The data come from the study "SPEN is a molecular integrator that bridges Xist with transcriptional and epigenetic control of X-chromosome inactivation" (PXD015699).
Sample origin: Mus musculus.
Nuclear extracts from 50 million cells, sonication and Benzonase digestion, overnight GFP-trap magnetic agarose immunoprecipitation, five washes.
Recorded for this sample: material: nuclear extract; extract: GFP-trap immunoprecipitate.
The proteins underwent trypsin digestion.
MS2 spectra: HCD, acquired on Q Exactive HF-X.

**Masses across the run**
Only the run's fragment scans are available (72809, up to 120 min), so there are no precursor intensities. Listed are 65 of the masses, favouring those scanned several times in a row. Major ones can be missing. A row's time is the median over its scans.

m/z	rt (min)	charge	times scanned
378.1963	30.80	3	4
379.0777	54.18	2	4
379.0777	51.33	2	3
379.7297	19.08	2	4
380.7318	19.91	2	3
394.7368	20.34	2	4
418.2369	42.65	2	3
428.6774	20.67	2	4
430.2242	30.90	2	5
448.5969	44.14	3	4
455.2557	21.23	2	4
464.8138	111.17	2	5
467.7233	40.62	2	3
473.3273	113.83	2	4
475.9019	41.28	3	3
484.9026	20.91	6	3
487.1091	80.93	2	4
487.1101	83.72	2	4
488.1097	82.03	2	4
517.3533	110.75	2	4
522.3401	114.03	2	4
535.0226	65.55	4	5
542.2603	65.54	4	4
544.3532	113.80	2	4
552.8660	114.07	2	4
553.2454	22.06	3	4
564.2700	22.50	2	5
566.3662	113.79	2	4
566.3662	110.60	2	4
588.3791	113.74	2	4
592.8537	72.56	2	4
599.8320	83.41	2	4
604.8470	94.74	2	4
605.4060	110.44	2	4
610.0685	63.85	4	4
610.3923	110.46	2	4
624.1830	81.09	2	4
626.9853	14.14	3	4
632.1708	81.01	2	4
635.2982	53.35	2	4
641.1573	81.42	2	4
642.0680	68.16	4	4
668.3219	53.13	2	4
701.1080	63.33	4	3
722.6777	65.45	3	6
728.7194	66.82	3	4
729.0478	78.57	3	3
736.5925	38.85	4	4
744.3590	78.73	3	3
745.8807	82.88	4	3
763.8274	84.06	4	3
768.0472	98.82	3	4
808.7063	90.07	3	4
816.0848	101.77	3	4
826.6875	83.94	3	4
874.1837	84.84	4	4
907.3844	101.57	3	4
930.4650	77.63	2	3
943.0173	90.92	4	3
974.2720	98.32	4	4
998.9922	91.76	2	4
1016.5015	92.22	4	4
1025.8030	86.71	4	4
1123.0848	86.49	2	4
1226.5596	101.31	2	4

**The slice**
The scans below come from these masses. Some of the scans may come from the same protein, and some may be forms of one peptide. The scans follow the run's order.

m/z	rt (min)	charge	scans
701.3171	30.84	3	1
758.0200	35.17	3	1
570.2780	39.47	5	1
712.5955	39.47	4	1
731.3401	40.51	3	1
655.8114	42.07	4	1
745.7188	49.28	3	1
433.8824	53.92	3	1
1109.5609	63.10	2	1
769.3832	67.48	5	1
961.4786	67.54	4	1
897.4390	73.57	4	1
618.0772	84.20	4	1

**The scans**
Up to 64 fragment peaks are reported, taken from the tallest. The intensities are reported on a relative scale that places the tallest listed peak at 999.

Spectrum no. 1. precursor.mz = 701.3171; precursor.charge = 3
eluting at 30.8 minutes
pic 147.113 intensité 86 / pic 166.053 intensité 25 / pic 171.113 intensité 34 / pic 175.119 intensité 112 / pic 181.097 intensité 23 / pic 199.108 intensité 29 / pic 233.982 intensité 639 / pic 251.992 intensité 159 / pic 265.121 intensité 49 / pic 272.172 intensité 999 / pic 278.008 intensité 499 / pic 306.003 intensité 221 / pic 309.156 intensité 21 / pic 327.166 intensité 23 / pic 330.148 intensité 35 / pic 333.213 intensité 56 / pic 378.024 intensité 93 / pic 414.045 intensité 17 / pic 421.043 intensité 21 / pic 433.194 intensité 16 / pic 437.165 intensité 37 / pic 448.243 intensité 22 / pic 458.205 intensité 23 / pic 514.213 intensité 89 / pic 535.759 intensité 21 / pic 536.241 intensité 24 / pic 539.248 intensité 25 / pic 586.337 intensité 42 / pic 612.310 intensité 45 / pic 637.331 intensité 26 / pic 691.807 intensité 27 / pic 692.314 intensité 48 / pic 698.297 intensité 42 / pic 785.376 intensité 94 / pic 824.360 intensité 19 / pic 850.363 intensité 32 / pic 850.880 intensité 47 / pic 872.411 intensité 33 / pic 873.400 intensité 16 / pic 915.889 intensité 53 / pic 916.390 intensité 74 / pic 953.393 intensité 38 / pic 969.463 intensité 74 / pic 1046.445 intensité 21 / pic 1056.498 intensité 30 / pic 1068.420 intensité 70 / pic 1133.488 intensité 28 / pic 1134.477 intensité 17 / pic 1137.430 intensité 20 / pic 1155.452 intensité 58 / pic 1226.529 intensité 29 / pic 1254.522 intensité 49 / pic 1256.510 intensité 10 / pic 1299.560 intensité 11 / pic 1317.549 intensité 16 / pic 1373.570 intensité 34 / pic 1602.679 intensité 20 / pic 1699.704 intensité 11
Possible identities:
1. MPTQSDEEKSPSPTAEDPR [0.90]
From: Metastasis-associated protein MTA3 (Mta3, Q924K8)
Ion assignments: [(175.119, "y1+"), (272.172, "y2+"), (309.156, "int(PTQ-H2O)"), (327.166, "int(PTQ)"), (330.148, "b3+"), (458.205, "b4+"), (514.213, "int(PTAED)"), (785.376, "y7+"), (872.411, "y8+"), (915.889, "b17++"), (916.390, "b17++ 13C"), (969.463, "y9+"), (1046.445, "b9+"), (1056.498, "y10+"), (1299.560, "b12-H2O+")]

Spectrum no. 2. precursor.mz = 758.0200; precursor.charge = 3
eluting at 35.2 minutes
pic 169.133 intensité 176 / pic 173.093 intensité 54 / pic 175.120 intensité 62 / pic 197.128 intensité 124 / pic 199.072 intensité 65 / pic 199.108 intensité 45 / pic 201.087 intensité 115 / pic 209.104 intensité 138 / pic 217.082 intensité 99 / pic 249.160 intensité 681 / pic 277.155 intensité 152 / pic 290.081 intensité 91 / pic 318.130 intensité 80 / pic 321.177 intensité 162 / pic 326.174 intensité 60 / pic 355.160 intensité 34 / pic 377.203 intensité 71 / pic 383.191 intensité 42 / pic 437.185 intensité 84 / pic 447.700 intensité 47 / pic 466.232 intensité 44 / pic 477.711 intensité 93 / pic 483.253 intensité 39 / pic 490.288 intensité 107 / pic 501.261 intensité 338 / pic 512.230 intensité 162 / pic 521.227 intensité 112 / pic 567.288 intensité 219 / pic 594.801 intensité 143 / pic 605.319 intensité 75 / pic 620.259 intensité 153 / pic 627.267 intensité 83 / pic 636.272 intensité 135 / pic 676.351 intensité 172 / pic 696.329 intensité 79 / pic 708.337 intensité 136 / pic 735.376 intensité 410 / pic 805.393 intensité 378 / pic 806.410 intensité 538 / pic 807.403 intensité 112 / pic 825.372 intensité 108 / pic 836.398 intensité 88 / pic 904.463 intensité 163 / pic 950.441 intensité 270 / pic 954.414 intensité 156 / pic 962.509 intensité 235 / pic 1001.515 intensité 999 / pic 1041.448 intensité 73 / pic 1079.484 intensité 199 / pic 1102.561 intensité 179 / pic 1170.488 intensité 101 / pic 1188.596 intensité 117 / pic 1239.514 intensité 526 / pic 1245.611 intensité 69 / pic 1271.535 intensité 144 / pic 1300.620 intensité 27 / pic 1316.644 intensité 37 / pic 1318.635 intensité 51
Possible identities:
1. HAKETEEESETPVEADLTEK [0.99]
From: Metastasis-associated protein MTA3 (Mta3, Q924K8)
Ion assignments: [(169.133, "int(PV-CO)"), (173.093, "int(EA-CO)"), (197.128, "int(PV)"), (199.072, "int(ES-H2O)"), (199.108, "int(TP)"), (201.087, "int(EA)"), (209.104, "b2+"), (217.082, "int(ES)"), (318.130, "int(SET)"), (377.203, "y3+"), (477.711, "b8++"), (490.288, "y4+"), (501.261, "y9++"), (521.227, "b9++"), (567.288, "b5+"), (605.319, "y5+"), (627.267, "b11-H2O++"), (636.272, "b11++"), (676.351, "y6+"), (696.329, "b6+"), (805.393, "y7+"), (825.372, "b7+"), (904.463, "y8+"), (954.414, "b8+"), (1001.515, "y9+"), (1041.448, "b9+"), (1102.561, "y10+"), (1170.488, "b10+"), (1271.535, "b11+"), (1300.620, "y12-H2O+"), (1318.635, "y12+")]

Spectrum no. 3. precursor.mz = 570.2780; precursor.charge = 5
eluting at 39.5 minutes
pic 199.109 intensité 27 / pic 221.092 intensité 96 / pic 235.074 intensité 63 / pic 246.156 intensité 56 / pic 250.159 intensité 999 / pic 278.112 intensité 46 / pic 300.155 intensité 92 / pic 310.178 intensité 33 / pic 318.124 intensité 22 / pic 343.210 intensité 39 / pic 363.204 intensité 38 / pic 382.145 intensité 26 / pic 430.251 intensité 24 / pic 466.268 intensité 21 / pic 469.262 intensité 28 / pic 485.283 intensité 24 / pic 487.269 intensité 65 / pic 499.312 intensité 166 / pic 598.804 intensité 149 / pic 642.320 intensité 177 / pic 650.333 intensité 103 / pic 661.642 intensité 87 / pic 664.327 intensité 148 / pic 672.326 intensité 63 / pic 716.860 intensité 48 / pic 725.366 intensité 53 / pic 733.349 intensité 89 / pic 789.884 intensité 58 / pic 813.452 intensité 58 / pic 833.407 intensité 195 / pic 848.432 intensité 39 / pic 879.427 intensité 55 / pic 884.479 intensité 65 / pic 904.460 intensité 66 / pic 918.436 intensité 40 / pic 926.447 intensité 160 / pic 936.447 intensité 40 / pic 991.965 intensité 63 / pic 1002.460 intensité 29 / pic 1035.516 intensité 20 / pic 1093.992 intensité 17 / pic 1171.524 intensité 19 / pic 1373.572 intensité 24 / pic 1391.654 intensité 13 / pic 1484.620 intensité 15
Possible identities:
1. YGGLKMPTQSDEEKSPSPTAEDPRAR [0.90]
From: Metastasis-associated protein MTA3 (Mta3, Q924K8)
Ion assignments: [(199.109, "int(PT)"), (221.092, "b2+"), (246.156, "y2+"), (250.159, "y4++"), (278.112, "b3+"), (430.251, "int(GLKM)"), (499.312, "y4+"), (598.804, "y11++"), (642.320, "y12++"), (650.333, "b6+"), (725.366, "y6-H2O+"), (733.349, "y20+++"), (848.432, "b8+"), (918.436, "b17++"), (936.447, "y17++"), (991.965, "y18-NH3++")]

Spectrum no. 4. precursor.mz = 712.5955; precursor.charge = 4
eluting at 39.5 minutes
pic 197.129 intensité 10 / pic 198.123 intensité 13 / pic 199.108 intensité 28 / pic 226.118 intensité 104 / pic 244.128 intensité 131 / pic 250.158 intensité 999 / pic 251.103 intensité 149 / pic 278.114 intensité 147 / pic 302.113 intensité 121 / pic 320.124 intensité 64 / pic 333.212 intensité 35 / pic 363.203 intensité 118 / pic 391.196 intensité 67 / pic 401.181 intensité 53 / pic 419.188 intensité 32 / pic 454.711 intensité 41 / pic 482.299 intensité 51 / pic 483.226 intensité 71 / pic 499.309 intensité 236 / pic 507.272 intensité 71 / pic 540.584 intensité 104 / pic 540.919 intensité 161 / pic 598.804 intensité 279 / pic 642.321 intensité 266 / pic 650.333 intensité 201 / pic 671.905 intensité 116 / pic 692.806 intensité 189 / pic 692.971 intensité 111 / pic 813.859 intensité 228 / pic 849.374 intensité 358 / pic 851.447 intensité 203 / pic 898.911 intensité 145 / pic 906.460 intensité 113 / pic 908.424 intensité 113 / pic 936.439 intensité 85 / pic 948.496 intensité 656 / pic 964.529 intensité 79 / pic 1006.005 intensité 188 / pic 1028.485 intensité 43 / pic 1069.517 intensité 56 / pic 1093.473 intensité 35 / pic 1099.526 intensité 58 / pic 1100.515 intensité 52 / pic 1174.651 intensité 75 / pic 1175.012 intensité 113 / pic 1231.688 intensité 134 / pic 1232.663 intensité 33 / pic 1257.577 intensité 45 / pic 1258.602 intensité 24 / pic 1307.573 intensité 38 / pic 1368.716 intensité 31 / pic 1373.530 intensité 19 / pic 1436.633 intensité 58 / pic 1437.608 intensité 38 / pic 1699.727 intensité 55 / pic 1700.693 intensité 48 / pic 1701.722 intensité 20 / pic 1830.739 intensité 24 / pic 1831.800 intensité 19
Same neutral mass as scan 3, in a different charge state and at about the same time. The peaks in common include scan 3's b3+, b6+, y4+, y4++, y11++, y12++ and y17++.
Possible identities:
1. YGGLKMPTQSDEEKSPSPTAEDPRAR [0.90]
From: Metastasis-associated protein MTA3 (Mta3, Q924K8)
Ion assignments: [(250.158, "y4++"), (278.114, "b3+"), (363.203, "a4+"), (391.196, "b4+"), (499.309, "y4+"), (598.804, "y11++"), (642.321, "y12++"), (650.333, "b6+"), (936.439, "y17++"), (1099.526, "y20++"), (1436.633, "b13+")]

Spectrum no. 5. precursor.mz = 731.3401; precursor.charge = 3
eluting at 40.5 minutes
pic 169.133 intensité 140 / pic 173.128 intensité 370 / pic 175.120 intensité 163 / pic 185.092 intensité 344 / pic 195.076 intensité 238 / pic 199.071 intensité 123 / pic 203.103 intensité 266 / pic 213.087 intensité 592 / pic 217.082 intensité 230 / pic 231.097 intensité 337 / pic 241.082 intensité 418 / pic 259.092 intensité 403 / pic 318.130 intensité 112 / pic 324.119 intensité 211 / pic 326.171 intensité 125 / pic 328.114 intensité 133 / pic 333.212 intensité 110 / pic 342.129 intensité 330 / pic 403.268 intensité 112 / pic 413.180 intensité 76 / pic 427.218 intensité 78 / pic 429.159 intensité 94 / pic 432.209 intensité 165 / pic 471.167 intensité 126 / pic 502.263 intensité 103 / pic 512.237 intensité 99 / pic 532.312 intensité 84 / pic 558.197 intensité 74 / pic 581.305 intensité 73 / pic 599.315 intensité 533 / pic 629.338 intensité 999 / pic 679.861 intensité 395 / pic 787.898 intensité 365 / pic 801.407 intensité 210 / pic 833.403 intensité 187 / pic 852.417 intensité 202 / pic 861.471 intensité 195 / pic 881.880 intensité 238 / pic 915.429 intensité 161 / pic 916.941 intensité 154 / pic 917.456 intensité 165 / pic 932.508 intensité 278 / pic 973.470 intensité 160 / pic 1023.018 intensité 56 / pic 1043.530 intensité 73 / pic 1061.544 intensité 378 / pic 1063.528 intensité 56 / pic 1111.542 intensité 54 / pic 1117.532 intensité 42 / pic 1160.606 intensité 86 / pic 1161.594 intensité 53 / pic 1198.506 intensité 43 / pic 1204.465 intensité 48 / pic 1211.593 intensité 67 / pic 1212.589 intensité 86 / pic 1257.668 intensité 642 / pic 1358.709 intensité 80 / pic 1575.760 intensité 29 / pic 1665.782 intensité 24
Possible identities:
1. ETEEESETPVEADLTEKQK [0.99]
From: Metastasis-associated protein MTA3 (Mta3, Q924K8)
Ion assignments: [(199.071, "int(ES-H2O)"), (203.103, "a2+"), (213.087, "b2-H2O+"), (217.082, "int(ES)"), (231.097, "b2+"), (241.082, "int(EE-H2O)"), (259.092, "int(EE)"), (318.130, "int(SET)"), (326.171, "int(PVE)"), (342.129, "b3-H2O+"), (403.268, "y3+"), (427.218, "int(ETPV)"), (471.167, "b4-H2O+"), (512.237, "int(PVEAD)"), (532.312, "y4+"), (629.338, "y11++"), (679.861, "y12++"), (787.898, "y14++"), (852.417, "y15++"), (861.471, "y7+"), (916.941, "y16++"), (932.508, "y8+"), (1043.530, "y9-H2O+"), (1061.544, "y9+"), (1160.606, "y10+"), (1257.668, "y11+"), (1358.709, "y12+")]

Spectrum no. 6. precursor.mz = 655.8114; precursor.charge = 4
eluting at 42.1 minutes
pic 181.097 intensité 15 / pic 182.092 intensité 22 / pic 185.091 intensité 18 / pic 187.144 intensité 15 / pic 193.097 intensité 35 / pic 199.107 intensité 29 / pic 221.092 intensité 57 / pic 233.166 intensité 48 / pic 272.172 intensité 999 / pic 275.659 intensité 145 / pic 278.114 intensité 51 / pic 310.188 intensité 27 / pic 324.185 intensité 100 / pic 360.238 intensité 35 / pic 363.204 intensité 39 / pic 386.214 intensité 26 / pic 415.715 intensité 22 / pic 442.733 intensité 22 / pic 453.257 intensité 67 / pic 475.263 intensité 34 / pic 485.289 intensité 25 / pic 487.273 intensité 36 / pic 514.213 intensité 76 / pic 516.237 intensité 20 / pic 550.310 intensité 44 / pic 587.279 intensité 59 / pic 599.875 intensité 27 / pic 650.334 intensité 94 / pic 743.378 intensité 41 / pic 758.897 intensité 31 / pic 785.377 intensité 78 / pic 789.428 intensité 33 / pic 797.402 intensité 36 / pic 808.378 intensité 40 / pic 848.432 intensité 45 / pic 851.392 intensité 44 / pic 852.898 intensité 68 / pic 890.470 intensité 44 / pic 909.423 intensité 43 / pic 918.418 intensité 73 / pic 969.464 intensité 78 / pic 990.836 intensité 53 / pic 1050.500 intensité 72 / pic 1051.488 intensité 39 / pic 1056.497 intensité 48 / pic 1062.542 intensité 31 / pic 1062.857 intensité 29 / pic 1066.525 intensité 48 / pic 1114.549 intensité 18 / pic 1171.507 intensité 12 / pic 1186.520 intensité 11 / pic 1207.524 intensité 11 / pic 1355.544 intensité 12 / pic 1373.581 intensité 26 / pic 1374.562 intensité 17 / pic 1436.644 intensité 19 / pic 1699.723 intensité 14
Against scan 4, the neutral mass is about 227.14 Da lighter. Recurring here: that scan's b3+, b6+ and b13+. Shifted by that mass: that scan's y4+ to 272.172 (y2+ here).
Possible identities:
1. YGGLKMPTQSDEEKSPSPTAEDPR [0.99]
From: Metastasis-associated protein MTA3 (Mta3, Q924K8)
Ion assignments: [(181.097, "int(PT-H2O)"), (185.091, "int(SP)"), (193.097, "a2+"), (199.107, "int(PT)"), (221.092, "b2+"), (272.172, "y2+"), (278.114, "b3+"), (415.715, "b8-H2O++"), (514.213, "int(PTAED)"), (516.237, "y4+"), (587.279, "y5+"), (650.334, "b6+"), (785.377, "y7+"), (848.432, "b8+"), (909.423, "b17-H2O++"), (969.464, "y9+"), (1056.497, "y10+"), (1436.644, "b13+")]

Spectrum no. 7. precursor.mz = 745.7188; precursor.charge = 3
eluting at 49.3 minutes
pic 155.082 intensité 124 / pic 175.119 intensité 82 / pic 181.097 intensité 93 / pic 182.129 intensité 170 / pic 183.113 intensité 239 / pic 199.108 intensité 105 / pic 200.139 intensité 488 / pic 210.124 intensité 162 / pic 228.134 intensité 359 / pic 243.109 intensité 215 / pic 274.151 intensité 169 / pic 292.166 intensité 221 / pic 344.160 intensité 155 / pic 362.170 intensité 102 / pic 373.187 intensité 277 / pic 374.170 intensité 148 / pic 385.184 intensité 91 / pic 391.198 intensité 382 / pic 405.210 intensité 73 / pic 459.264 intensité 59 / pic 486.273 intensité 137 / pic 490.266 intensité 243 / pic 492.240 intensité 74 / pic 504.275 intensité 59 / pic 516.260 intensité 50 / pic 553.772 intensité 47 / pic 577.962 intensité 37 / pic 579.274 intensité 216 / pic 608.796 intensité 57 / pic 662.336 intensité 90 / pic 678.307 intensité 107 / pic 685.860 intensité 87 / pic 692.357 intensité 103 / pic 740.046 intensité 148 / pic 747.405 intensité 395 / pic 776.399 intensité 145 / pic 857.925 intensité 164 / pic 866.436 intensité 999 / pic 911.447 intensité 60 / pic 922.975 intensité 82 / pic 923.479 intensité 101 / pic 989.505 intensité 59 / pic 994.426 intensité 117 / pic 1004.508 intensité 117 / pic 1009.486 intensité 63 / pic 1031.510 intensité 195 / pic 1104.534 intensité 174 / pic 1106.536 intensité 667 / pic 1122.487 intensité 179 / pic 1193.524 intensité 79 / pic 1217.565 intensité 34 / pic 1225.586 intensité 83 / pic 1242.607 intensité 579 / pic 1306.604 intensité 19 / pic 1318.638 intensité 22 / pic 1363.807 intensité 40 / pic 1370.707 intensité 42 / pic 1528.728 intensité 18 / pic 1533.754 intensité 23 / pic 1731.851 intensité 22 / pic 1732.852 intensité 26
Possible identities:
1. QVYIPTYKPNPNQISSSNGK [0.99]
From: Metastasis-associated protein MTA3 (Mta3, Q924K8)
Ion assignments: [(181.097, "int(PT-H2O)"), (199.108, "int(PT)"), (200.139, "a2+"), (210.124, "b2-H2O+"), (228.134, "b2+"), (243.109, "int(NQ)"), (292.166, "int(YK)"), (344.160, "int(PTY-H2O)"), (362.170, "int(PTY)"), (373.187, "b3-H2O+"), (374.170, "b3-NH3+"), (391.198, "b3+"), (405.210, "y4+"), (486.273, "b4-H2O+"), (490.266, "int(PTYK)"), (492.240, "y5+"), (504.275, "b4+"), (516.260, "y10++"), (579.274, "y6+"), (685.860, "y13++"), (692.357, "y7+"), (740.046, "prec-NH3+++"), (857.925, "y16-NH3++"), (866.436, "y16++"), (922.975, "y17++"), (923.479, "y17++ 13C"), (1004.508, "y18++"), (1031.510, "y10+"), (1225.586, "y12-NH3+"), (1242.607, "y12+"), (1370.707, "y13+"), (1533.754, "y14+"), (1731.851, "y16+"), (1732.852, "y16+ 13C")]

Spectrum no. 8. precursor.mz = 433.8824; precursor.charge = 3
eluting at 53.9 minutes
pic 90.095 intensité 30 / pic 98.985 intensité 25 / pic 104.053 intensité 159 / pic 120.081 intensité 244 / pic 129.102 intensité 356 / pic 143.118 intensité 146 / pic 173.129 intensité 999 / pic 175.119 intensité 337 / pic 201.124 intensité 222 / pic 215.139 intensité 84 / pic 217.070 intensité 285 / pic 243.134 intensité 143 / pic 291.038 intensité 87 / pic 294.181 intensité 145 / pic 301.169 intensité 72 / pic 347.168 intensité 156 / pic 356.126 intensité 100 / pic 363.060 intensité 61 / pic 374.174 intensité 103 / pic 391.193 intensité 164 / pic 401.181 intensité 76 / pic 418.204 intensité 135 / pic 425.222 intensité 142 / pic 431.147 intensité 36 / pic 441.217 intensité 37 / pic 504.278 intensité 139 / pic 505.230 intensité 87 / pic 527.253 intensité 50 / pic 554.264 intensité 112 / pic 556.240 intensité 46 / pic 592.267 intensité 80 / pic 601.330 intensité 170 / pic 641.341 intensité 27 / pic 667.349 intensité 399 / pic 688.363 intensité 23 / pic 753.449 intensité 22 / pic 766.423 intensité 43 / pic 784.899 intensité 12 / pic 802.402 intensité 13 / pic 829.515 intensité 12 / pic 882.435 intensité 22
Possible identities:
1. VWDPNSPLTDR [0.99]
From: Metastasis-associated protein MTA3 (Mta3, Q924K8)
Ion assignments: [(175.119, "y1+"), (301.169, "y5++"), (391.193, "y3+"), (401.181, "b3+"), (504.278, "y4+"), (592.267, "y10-NH3++"), (601.330, "y5+"), (688.363, "y6+"), (802.402, "y7+"), (882.435, "y8-NH3+")]

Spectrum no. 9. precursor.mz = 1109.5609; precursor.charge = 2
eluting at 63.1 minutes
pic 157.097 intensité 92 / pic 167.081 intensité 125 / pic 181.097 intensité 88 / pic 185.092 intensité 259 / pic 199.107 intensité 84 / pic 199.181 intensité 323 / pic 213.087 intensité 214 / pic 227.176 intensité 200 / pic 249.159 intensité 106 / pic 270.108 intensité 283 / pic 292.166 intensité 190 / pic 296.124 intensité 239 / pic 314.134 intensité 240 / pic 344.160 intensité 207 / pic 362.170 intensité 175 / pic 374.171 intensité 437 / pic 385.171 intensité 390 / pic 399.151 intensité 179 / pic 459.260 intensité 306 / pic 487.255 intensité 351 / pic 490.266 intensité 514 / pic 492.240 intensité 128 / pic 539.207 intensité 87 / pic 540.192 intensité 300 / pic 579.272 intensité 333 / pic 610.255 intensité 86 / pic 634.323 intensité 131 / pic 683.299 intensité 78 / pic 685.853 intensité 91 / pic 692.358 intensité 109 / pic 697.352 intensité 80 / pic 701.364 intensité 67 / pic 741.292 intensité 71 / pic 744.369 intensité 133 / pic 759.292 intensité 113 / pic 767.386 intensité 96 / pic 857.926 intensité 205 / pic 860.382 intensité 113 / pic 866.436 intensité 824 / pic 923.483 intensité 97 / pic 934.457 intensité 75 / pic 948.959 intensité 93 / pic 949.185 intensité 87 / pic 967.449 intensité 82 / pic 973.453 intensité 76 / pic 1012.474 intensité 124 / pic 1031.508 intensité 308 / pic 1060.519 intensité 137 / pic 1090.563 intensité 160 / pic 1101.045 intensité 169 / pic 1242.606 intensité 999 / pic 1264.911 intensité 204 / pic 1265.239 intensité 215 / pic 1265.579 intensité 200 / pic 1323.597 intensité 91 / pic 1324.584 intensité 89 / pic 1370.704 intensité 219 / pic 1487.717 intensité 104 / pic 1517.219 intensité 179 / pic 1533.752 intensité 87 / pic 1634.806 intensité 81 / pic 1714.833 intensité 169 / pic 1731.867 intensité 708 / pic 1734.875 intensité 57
Against scan 7, the neutral mass is about 17.03 Da lighter. Shared peaks include scan 7's y7+, y10+, y12+, y13+, y13++, y14+, y16+ and y16++. Shifted by that mass: scan 7's b3+ to 374.171, b4+ to 487.255.
Possible identities:
1. (-17.03)-QVYIPTYKPNPNQISSSNGK [0.99]
From: Metastasis-associated protein MTA3 (Mta3, Q924K8)
Ion assignments: [(181.097, "int(PT-H2O)"), (199.107, "int(PT)"), (292.166, "int(YK)"), (344.160, "int(PTY-H2O)"), (362.170, "int(PTY)"), (374.171, "b3+"), (459.260, "a4+"), (487.255, "b4+"), (490.266, "int(PTYK)"), (492.240, "y5+"), (579.272, "y6+"), (634.323, "b11-NH3++"), (685.853, "y13++"), (692.358, "y7+"), (701.364, "int(PTYKPN)"), (767.386, "y14++"), (857.926, "y16-NH3++"), (866.436, "y16++"), (934.457, "y9+"), (1031.508, "y10+"), (1101.045, "prec-NH3++"), (1242.606, "y12+"), (1370.704, "y13+"), (1533.752, "y14+"), (1634.806, "y15+"), (1714.833, "y16-NH3+"), (1731.867, "y16+")]

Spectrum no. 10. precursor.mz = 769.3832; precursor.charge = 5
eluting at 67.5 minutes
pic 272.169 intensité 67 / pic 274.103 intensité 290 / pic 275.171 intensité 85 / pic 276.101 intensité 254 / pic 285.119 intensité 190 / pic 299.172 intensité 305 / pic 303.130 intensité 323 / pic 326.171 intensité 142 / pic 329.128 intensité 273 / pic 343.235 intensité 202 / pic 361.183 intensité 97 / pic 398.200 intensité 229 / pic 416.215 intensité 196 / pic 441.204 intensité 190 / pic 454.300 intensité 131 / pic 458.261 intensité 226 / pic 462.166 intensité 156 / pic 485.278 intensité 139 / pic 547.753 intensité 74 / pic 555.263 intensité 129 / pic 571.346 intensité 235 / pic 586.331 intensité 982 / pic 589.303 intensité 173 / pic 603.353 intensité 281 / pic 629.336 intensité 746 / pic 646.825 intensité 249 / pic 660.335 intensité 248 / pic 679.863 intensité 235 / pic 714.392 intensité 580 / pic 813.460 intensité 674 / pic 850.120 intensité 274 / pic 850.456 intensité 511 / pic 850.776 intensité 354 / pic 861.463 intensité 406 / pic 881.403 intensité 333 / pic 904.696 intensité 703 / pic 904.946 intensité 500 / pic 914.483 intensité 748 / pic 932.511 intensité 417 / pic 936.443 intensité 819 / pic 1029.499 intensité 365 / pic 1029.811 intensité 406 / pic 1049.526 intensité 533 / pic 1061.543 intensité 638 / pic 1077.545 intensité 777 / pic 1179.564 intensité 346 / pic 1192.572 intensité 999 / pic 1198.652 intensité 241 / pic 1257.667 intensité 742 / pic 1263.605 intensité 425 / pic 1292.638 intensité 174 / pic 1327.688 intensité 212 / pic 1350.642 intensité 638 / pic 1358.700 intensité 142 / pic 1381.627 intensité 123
Compared with scan 5, this peptide measures about 1650.88 Da heavier. Recurring here: scan 5's y7+, y8+, y9+, y11+, y11++, y12+ and y12++.
Possible identities:
1. DISNTLIMLADKHAKETEEESETPVEADLTEKQK [0.60]
From: Metastasis-associated protein MTA3 (Mta3, Q924K8), if the peptide is right
Ion assignments: [(275.171, "y2+"), (285.119, "int(SNT-H2O)"), (303.130, "int(SNT)"), (326.171, "int(PVE)"), (416.215, "int(ISNT)"), (629.336, "y11++"), (679.863, "y12++"), (861.463, "y7+"), (914.483, "y8-H2O+"), (932.511, "y8+"), (1029.499, "y27+++"), (1061.543, "y9+"), (1257.667, "y11+"), (1358.700, "y12+")]
Likely co-fragmented peptide: GMSADYEDVLDVPK (2+, m/z 769.86): b3+ 276.101, y3+ 343.235, y4+ 458.261, b5+ 462.166, y5+ 571.346, y9+ 1077.545, y10+ 1192.572, y11+ 1263.605, y12+ 1350.642

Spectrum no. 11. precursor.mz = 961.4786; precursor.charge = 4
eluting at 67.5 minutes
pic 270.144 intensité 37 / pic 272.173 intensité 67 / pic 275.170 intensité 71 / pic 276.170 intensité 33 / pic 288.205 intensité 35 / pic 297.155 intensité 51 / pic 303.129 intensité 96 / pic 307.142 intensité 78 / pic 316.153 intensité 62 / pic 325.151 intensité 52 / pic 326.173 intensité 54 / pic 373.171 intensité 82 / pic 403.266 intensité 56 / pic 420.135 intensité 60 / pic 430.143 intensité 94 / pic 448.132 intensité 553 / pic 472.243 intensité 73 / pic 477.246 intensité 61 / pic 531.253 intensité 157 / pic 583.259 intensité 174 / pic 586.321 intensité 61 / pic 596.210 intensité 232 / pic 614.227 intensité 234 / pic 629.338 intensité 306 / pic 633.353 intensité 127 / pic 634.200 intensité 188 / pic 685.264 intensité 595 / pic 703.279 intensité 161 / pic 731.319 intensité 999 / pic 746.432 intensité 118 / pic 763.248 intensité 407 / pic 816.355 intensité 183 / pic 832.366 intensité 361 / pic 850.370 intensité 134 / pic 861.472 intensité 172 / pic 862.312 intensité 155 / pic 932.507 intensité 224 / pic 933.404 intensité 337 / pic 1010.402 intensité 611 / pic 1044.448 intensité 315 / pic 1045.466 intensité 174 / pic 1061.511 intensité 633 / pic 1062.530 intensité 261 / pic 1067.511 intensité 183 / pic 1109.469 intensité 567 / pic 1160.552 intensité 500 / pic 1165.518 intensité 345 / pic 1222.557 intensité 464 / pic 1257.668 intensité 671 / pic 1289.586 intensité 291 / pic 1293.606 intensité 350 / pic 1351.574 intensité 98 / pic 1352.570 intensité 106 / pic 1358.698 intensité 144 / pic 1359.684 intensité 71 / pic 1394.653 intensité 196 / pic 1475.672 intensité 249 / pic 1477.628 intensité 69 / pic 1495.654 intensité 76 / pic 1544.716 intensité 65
Compared with scan 5, this peptide measures about 1650.89 Da heavier. Shared peaks include scan 5's y3+, y7+, y8+, y11+, y11++ and y12+.
Possible identities:
1. DISNTLIMLADKHAKETEEESETPVEADLTEKQK [0.90]
From: Metastasis-associated protein MTA3 (Mta3, Q924K8)
Ion assignments: [(275.170, "y2+"), (303.129, "int(SNT)"), (316.153, "b3+"), (326.173, "int(PVE)"), (403.266, "y3+"), (629.338, "y11++"), (633.353, "y5+"), (746.432, "y6+"), (861.472, "y7+"), (932.507, "y8+"), (1061.511, "b19-H2O++"), (1160.552, "y20++"), (1257.668, "y11+"), (1293.606, "b23++"), (1358.698, "y12+")]

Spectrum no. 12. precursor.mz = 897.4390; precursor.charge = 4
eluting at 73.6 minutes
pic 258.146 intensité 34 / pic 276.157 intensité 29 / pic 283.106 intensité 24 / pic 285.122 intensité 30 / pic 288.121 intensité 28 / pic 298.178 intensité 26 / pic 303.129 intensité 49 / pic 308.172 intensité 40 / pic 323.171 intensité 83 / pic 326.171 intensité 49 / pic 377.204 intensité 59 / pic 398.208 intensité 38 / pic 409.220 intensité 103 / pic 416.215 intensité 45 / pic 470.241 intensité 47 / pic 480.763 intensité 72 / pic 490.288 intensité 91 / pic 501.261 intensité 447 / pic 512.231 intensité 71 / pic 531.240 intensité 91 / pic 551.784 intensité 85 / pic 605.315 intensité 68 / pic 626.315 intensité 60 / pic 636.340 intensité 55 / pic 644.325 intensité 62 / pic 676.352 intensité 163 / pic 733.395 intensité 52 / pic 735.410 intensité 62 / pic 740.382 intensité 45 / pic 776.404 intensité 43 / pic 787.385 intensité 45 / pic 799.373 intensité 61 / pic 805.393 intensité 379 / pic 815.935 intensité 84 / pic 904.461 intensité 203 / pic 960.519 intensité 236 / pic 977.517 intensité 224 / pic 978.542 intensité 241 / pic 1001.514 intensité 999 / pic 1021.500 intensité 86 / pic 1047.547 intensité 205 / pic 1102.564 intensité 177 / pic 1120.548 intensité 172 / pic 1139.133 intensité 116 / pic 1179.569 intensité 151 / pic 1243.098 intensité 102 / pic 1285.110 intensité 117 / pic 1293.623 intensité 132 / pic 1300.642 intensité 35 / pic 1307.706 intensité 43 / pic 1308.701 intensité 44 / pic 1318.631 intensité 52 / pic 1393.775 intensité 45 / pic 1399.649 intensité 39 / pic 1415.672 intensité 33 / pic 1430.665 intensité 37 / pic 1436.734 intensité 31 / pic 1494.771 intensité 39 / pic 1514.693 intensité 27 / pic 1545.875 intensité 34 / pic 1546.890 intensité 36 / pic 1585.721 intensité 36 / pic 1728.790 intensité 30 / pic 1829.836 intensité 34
Against scan 11, this peptide measures about 256.16 Da lighter. The peaks in common include that scan's b23++. Shifted by that mass, divided by the ion's charge: that scan's y5+ to 377.204 (y3+ here), y7+ to 605.315 (y5+ here), y8+ to 676.352 (y6+ here), y11++ to 501.261 (y9++ here), y12+ to 1102.564 (y10+ here).
Possible identities:
1. DISNTLIMLADKHAKETEEESETPVEADLTEK [0.90]
From: Metastasis-associated protein MTA3 (Mta3, Q924K8)
Ion assignments: [(258.146, "y2-H2O+"), (276.157, "y2+"), (285.122, "int(SNT-H2O)"), (298.178, "int(TPV)"), (303.129, "int(SNT)"), (326.171, "int(PVE)"), (377.204, "y3+"), (416.215, "int(ISNT)"), (490.288, "y4+"), (501.261, "y9++"), (531.240, "b5+"), (551.784, "y10++"), (605.315, "y5+"), (626.315, "b6-H2O+"), (644.325, "b6+"), (676.352, "y6+"), (740.382, "b7-NH3+"), (787.385, "y7-H2O+"), (805.393, "y7+"), (904.461, "y8+"), (1102.564, "y10+"), (1243.098, "b22++"), (1285.110, "b23-NH3++"), (1293.623, "b23++"), (1318.631, "y12+"), (1415.672, "y25++"), (1430.665, "y13-NH3+")]

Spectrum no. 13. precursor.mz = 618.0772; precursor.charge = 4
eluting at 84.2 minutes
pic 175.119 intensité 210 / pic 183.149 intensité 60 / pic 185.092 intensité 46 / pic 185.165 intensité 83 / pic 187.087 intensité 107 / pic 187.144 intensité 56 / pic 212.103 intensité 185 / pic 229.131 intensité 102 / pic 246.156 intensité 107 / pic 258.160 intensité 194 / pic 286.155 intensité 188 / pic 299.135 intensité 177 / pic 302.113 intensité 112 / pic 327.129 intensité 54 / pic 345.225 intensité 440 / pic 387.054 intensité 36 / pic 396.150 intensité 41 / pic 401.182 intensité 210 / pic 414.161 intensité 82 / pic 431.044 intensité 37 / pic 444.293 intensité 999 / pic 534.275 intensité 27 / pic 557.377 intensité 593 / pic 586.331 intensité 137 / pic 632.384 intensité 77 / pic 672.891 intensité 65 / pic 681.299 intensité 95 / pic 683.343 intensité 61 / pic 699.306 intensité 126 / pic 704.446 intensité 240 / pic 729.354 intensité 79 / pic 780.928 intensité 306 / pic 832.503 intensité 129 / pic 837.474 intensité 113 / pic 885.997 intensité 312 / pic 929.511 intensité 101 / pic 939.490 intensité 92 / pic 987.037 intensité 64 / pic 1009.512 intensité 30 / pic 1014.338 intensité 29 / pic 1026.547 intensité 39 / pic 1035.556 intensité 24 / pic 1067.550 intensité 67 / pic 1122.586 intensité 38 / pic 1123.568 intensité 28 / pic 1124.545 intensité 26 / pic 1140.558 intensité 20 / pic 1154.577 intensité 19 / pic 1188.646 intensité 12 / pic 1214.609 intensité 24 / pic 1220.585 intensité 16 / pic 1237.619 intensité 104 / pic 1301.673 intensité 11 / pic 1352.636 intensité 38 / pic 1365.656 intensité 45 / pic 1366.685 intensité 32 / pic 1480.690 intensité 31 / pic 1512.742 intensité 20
Relative to scan 8, the neutral mass is about 1169.65 Da heavier. Shared peaks include that scan's b3+ and y1+. Shifted by that mass, divided by the ion's charge: that scan's y5++ to 885.997 (y15++ here).
Possible identities:
1. VWDPNSPLTDRQIDQFLVVAR [0.99]
From: Metastasis-associated protein MTA3 (Mta3, Q924K8)
Ion assignments: [(175.119, "y1+"), (185.092, "int(SP)"), (212.103, "int(PN)"), (229.131, "y2-NH3+"), (246.156, "y2+"), (258.160, "a2+"), (286.155, "b2+"), (299.135, "int(PNS)"), (302.113, "int(WD)"), (327.129, "int(DPN)"), (345.225, "y3+"), (401.182, "b3+"), (414.161, "int(DPNS)"), (444.293, "y4+"), (557.377, "y5+"), (586.331, "y10-NH3++"), (672.891, "y11++"), (681.299, "b6-H2O+"), (699.306, "b6+"), (704.446, "y6+"), (780.928, "y13++"), (832.503, "y7+"), (837.474, "y14++"), (885.997, "y15++"), (929.511, "y16++"), (1026.547, "y18-NH3++")]

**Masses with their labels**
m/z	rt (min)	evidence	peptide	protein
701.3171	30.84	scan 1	MPTQSDEEKSPSPTAEDPR	Mta3
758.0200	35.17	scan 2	HAKETEEESETPVEADLTEK	Mta3
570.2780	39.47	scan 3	YGGLKMPTQSDEEKSPSPTAEDPRAR	Mta3
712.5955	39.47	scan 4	YGGLKMPTQSDEEKSPSPTAEDPRAR	Mta3
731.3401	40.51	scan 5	ETEEESETPVEADLTEKQK	Mta3
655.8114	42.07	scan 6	YGGLKMPTQSDEEKSPSPTAEDPR	Mta3
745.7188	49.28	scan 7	QVYIPTYKPNPNQISSSNGK	Mta3
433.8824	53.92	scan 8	VWDPNSPLTDR	Mta3
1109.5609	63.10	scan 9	(-17.03)-QVYIPTYKPNPNQISSSNGK	Mta3
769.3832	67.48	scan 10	DISNTLIMLADKHAKETEEESETPVEADLTEKQK (uncertain)	Mta3, if the peptide is right
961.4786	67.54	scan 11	DISNTLIMLADKHAKETEEESETPVEADLTEKQK	Mta3
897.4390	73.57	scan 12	DISNTLIMLADKHAKETEEESETPVEADLTEK	Mta3
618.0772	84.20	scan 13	VWDPNSPLTDRQIDQFLVVAR	Mta3

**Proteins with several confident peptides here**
- Scans 1, 2, 3, 4, 5, 6, 7, 8, 9, 11, 12 and 13: 10 peptides of Metastasis-associated protein MTA3 (Mta3, Q924K8). These scans cover residues 50-83, 180-200, 335-354 and 411-436 of its 591 residues. Scan 10 may belong here too.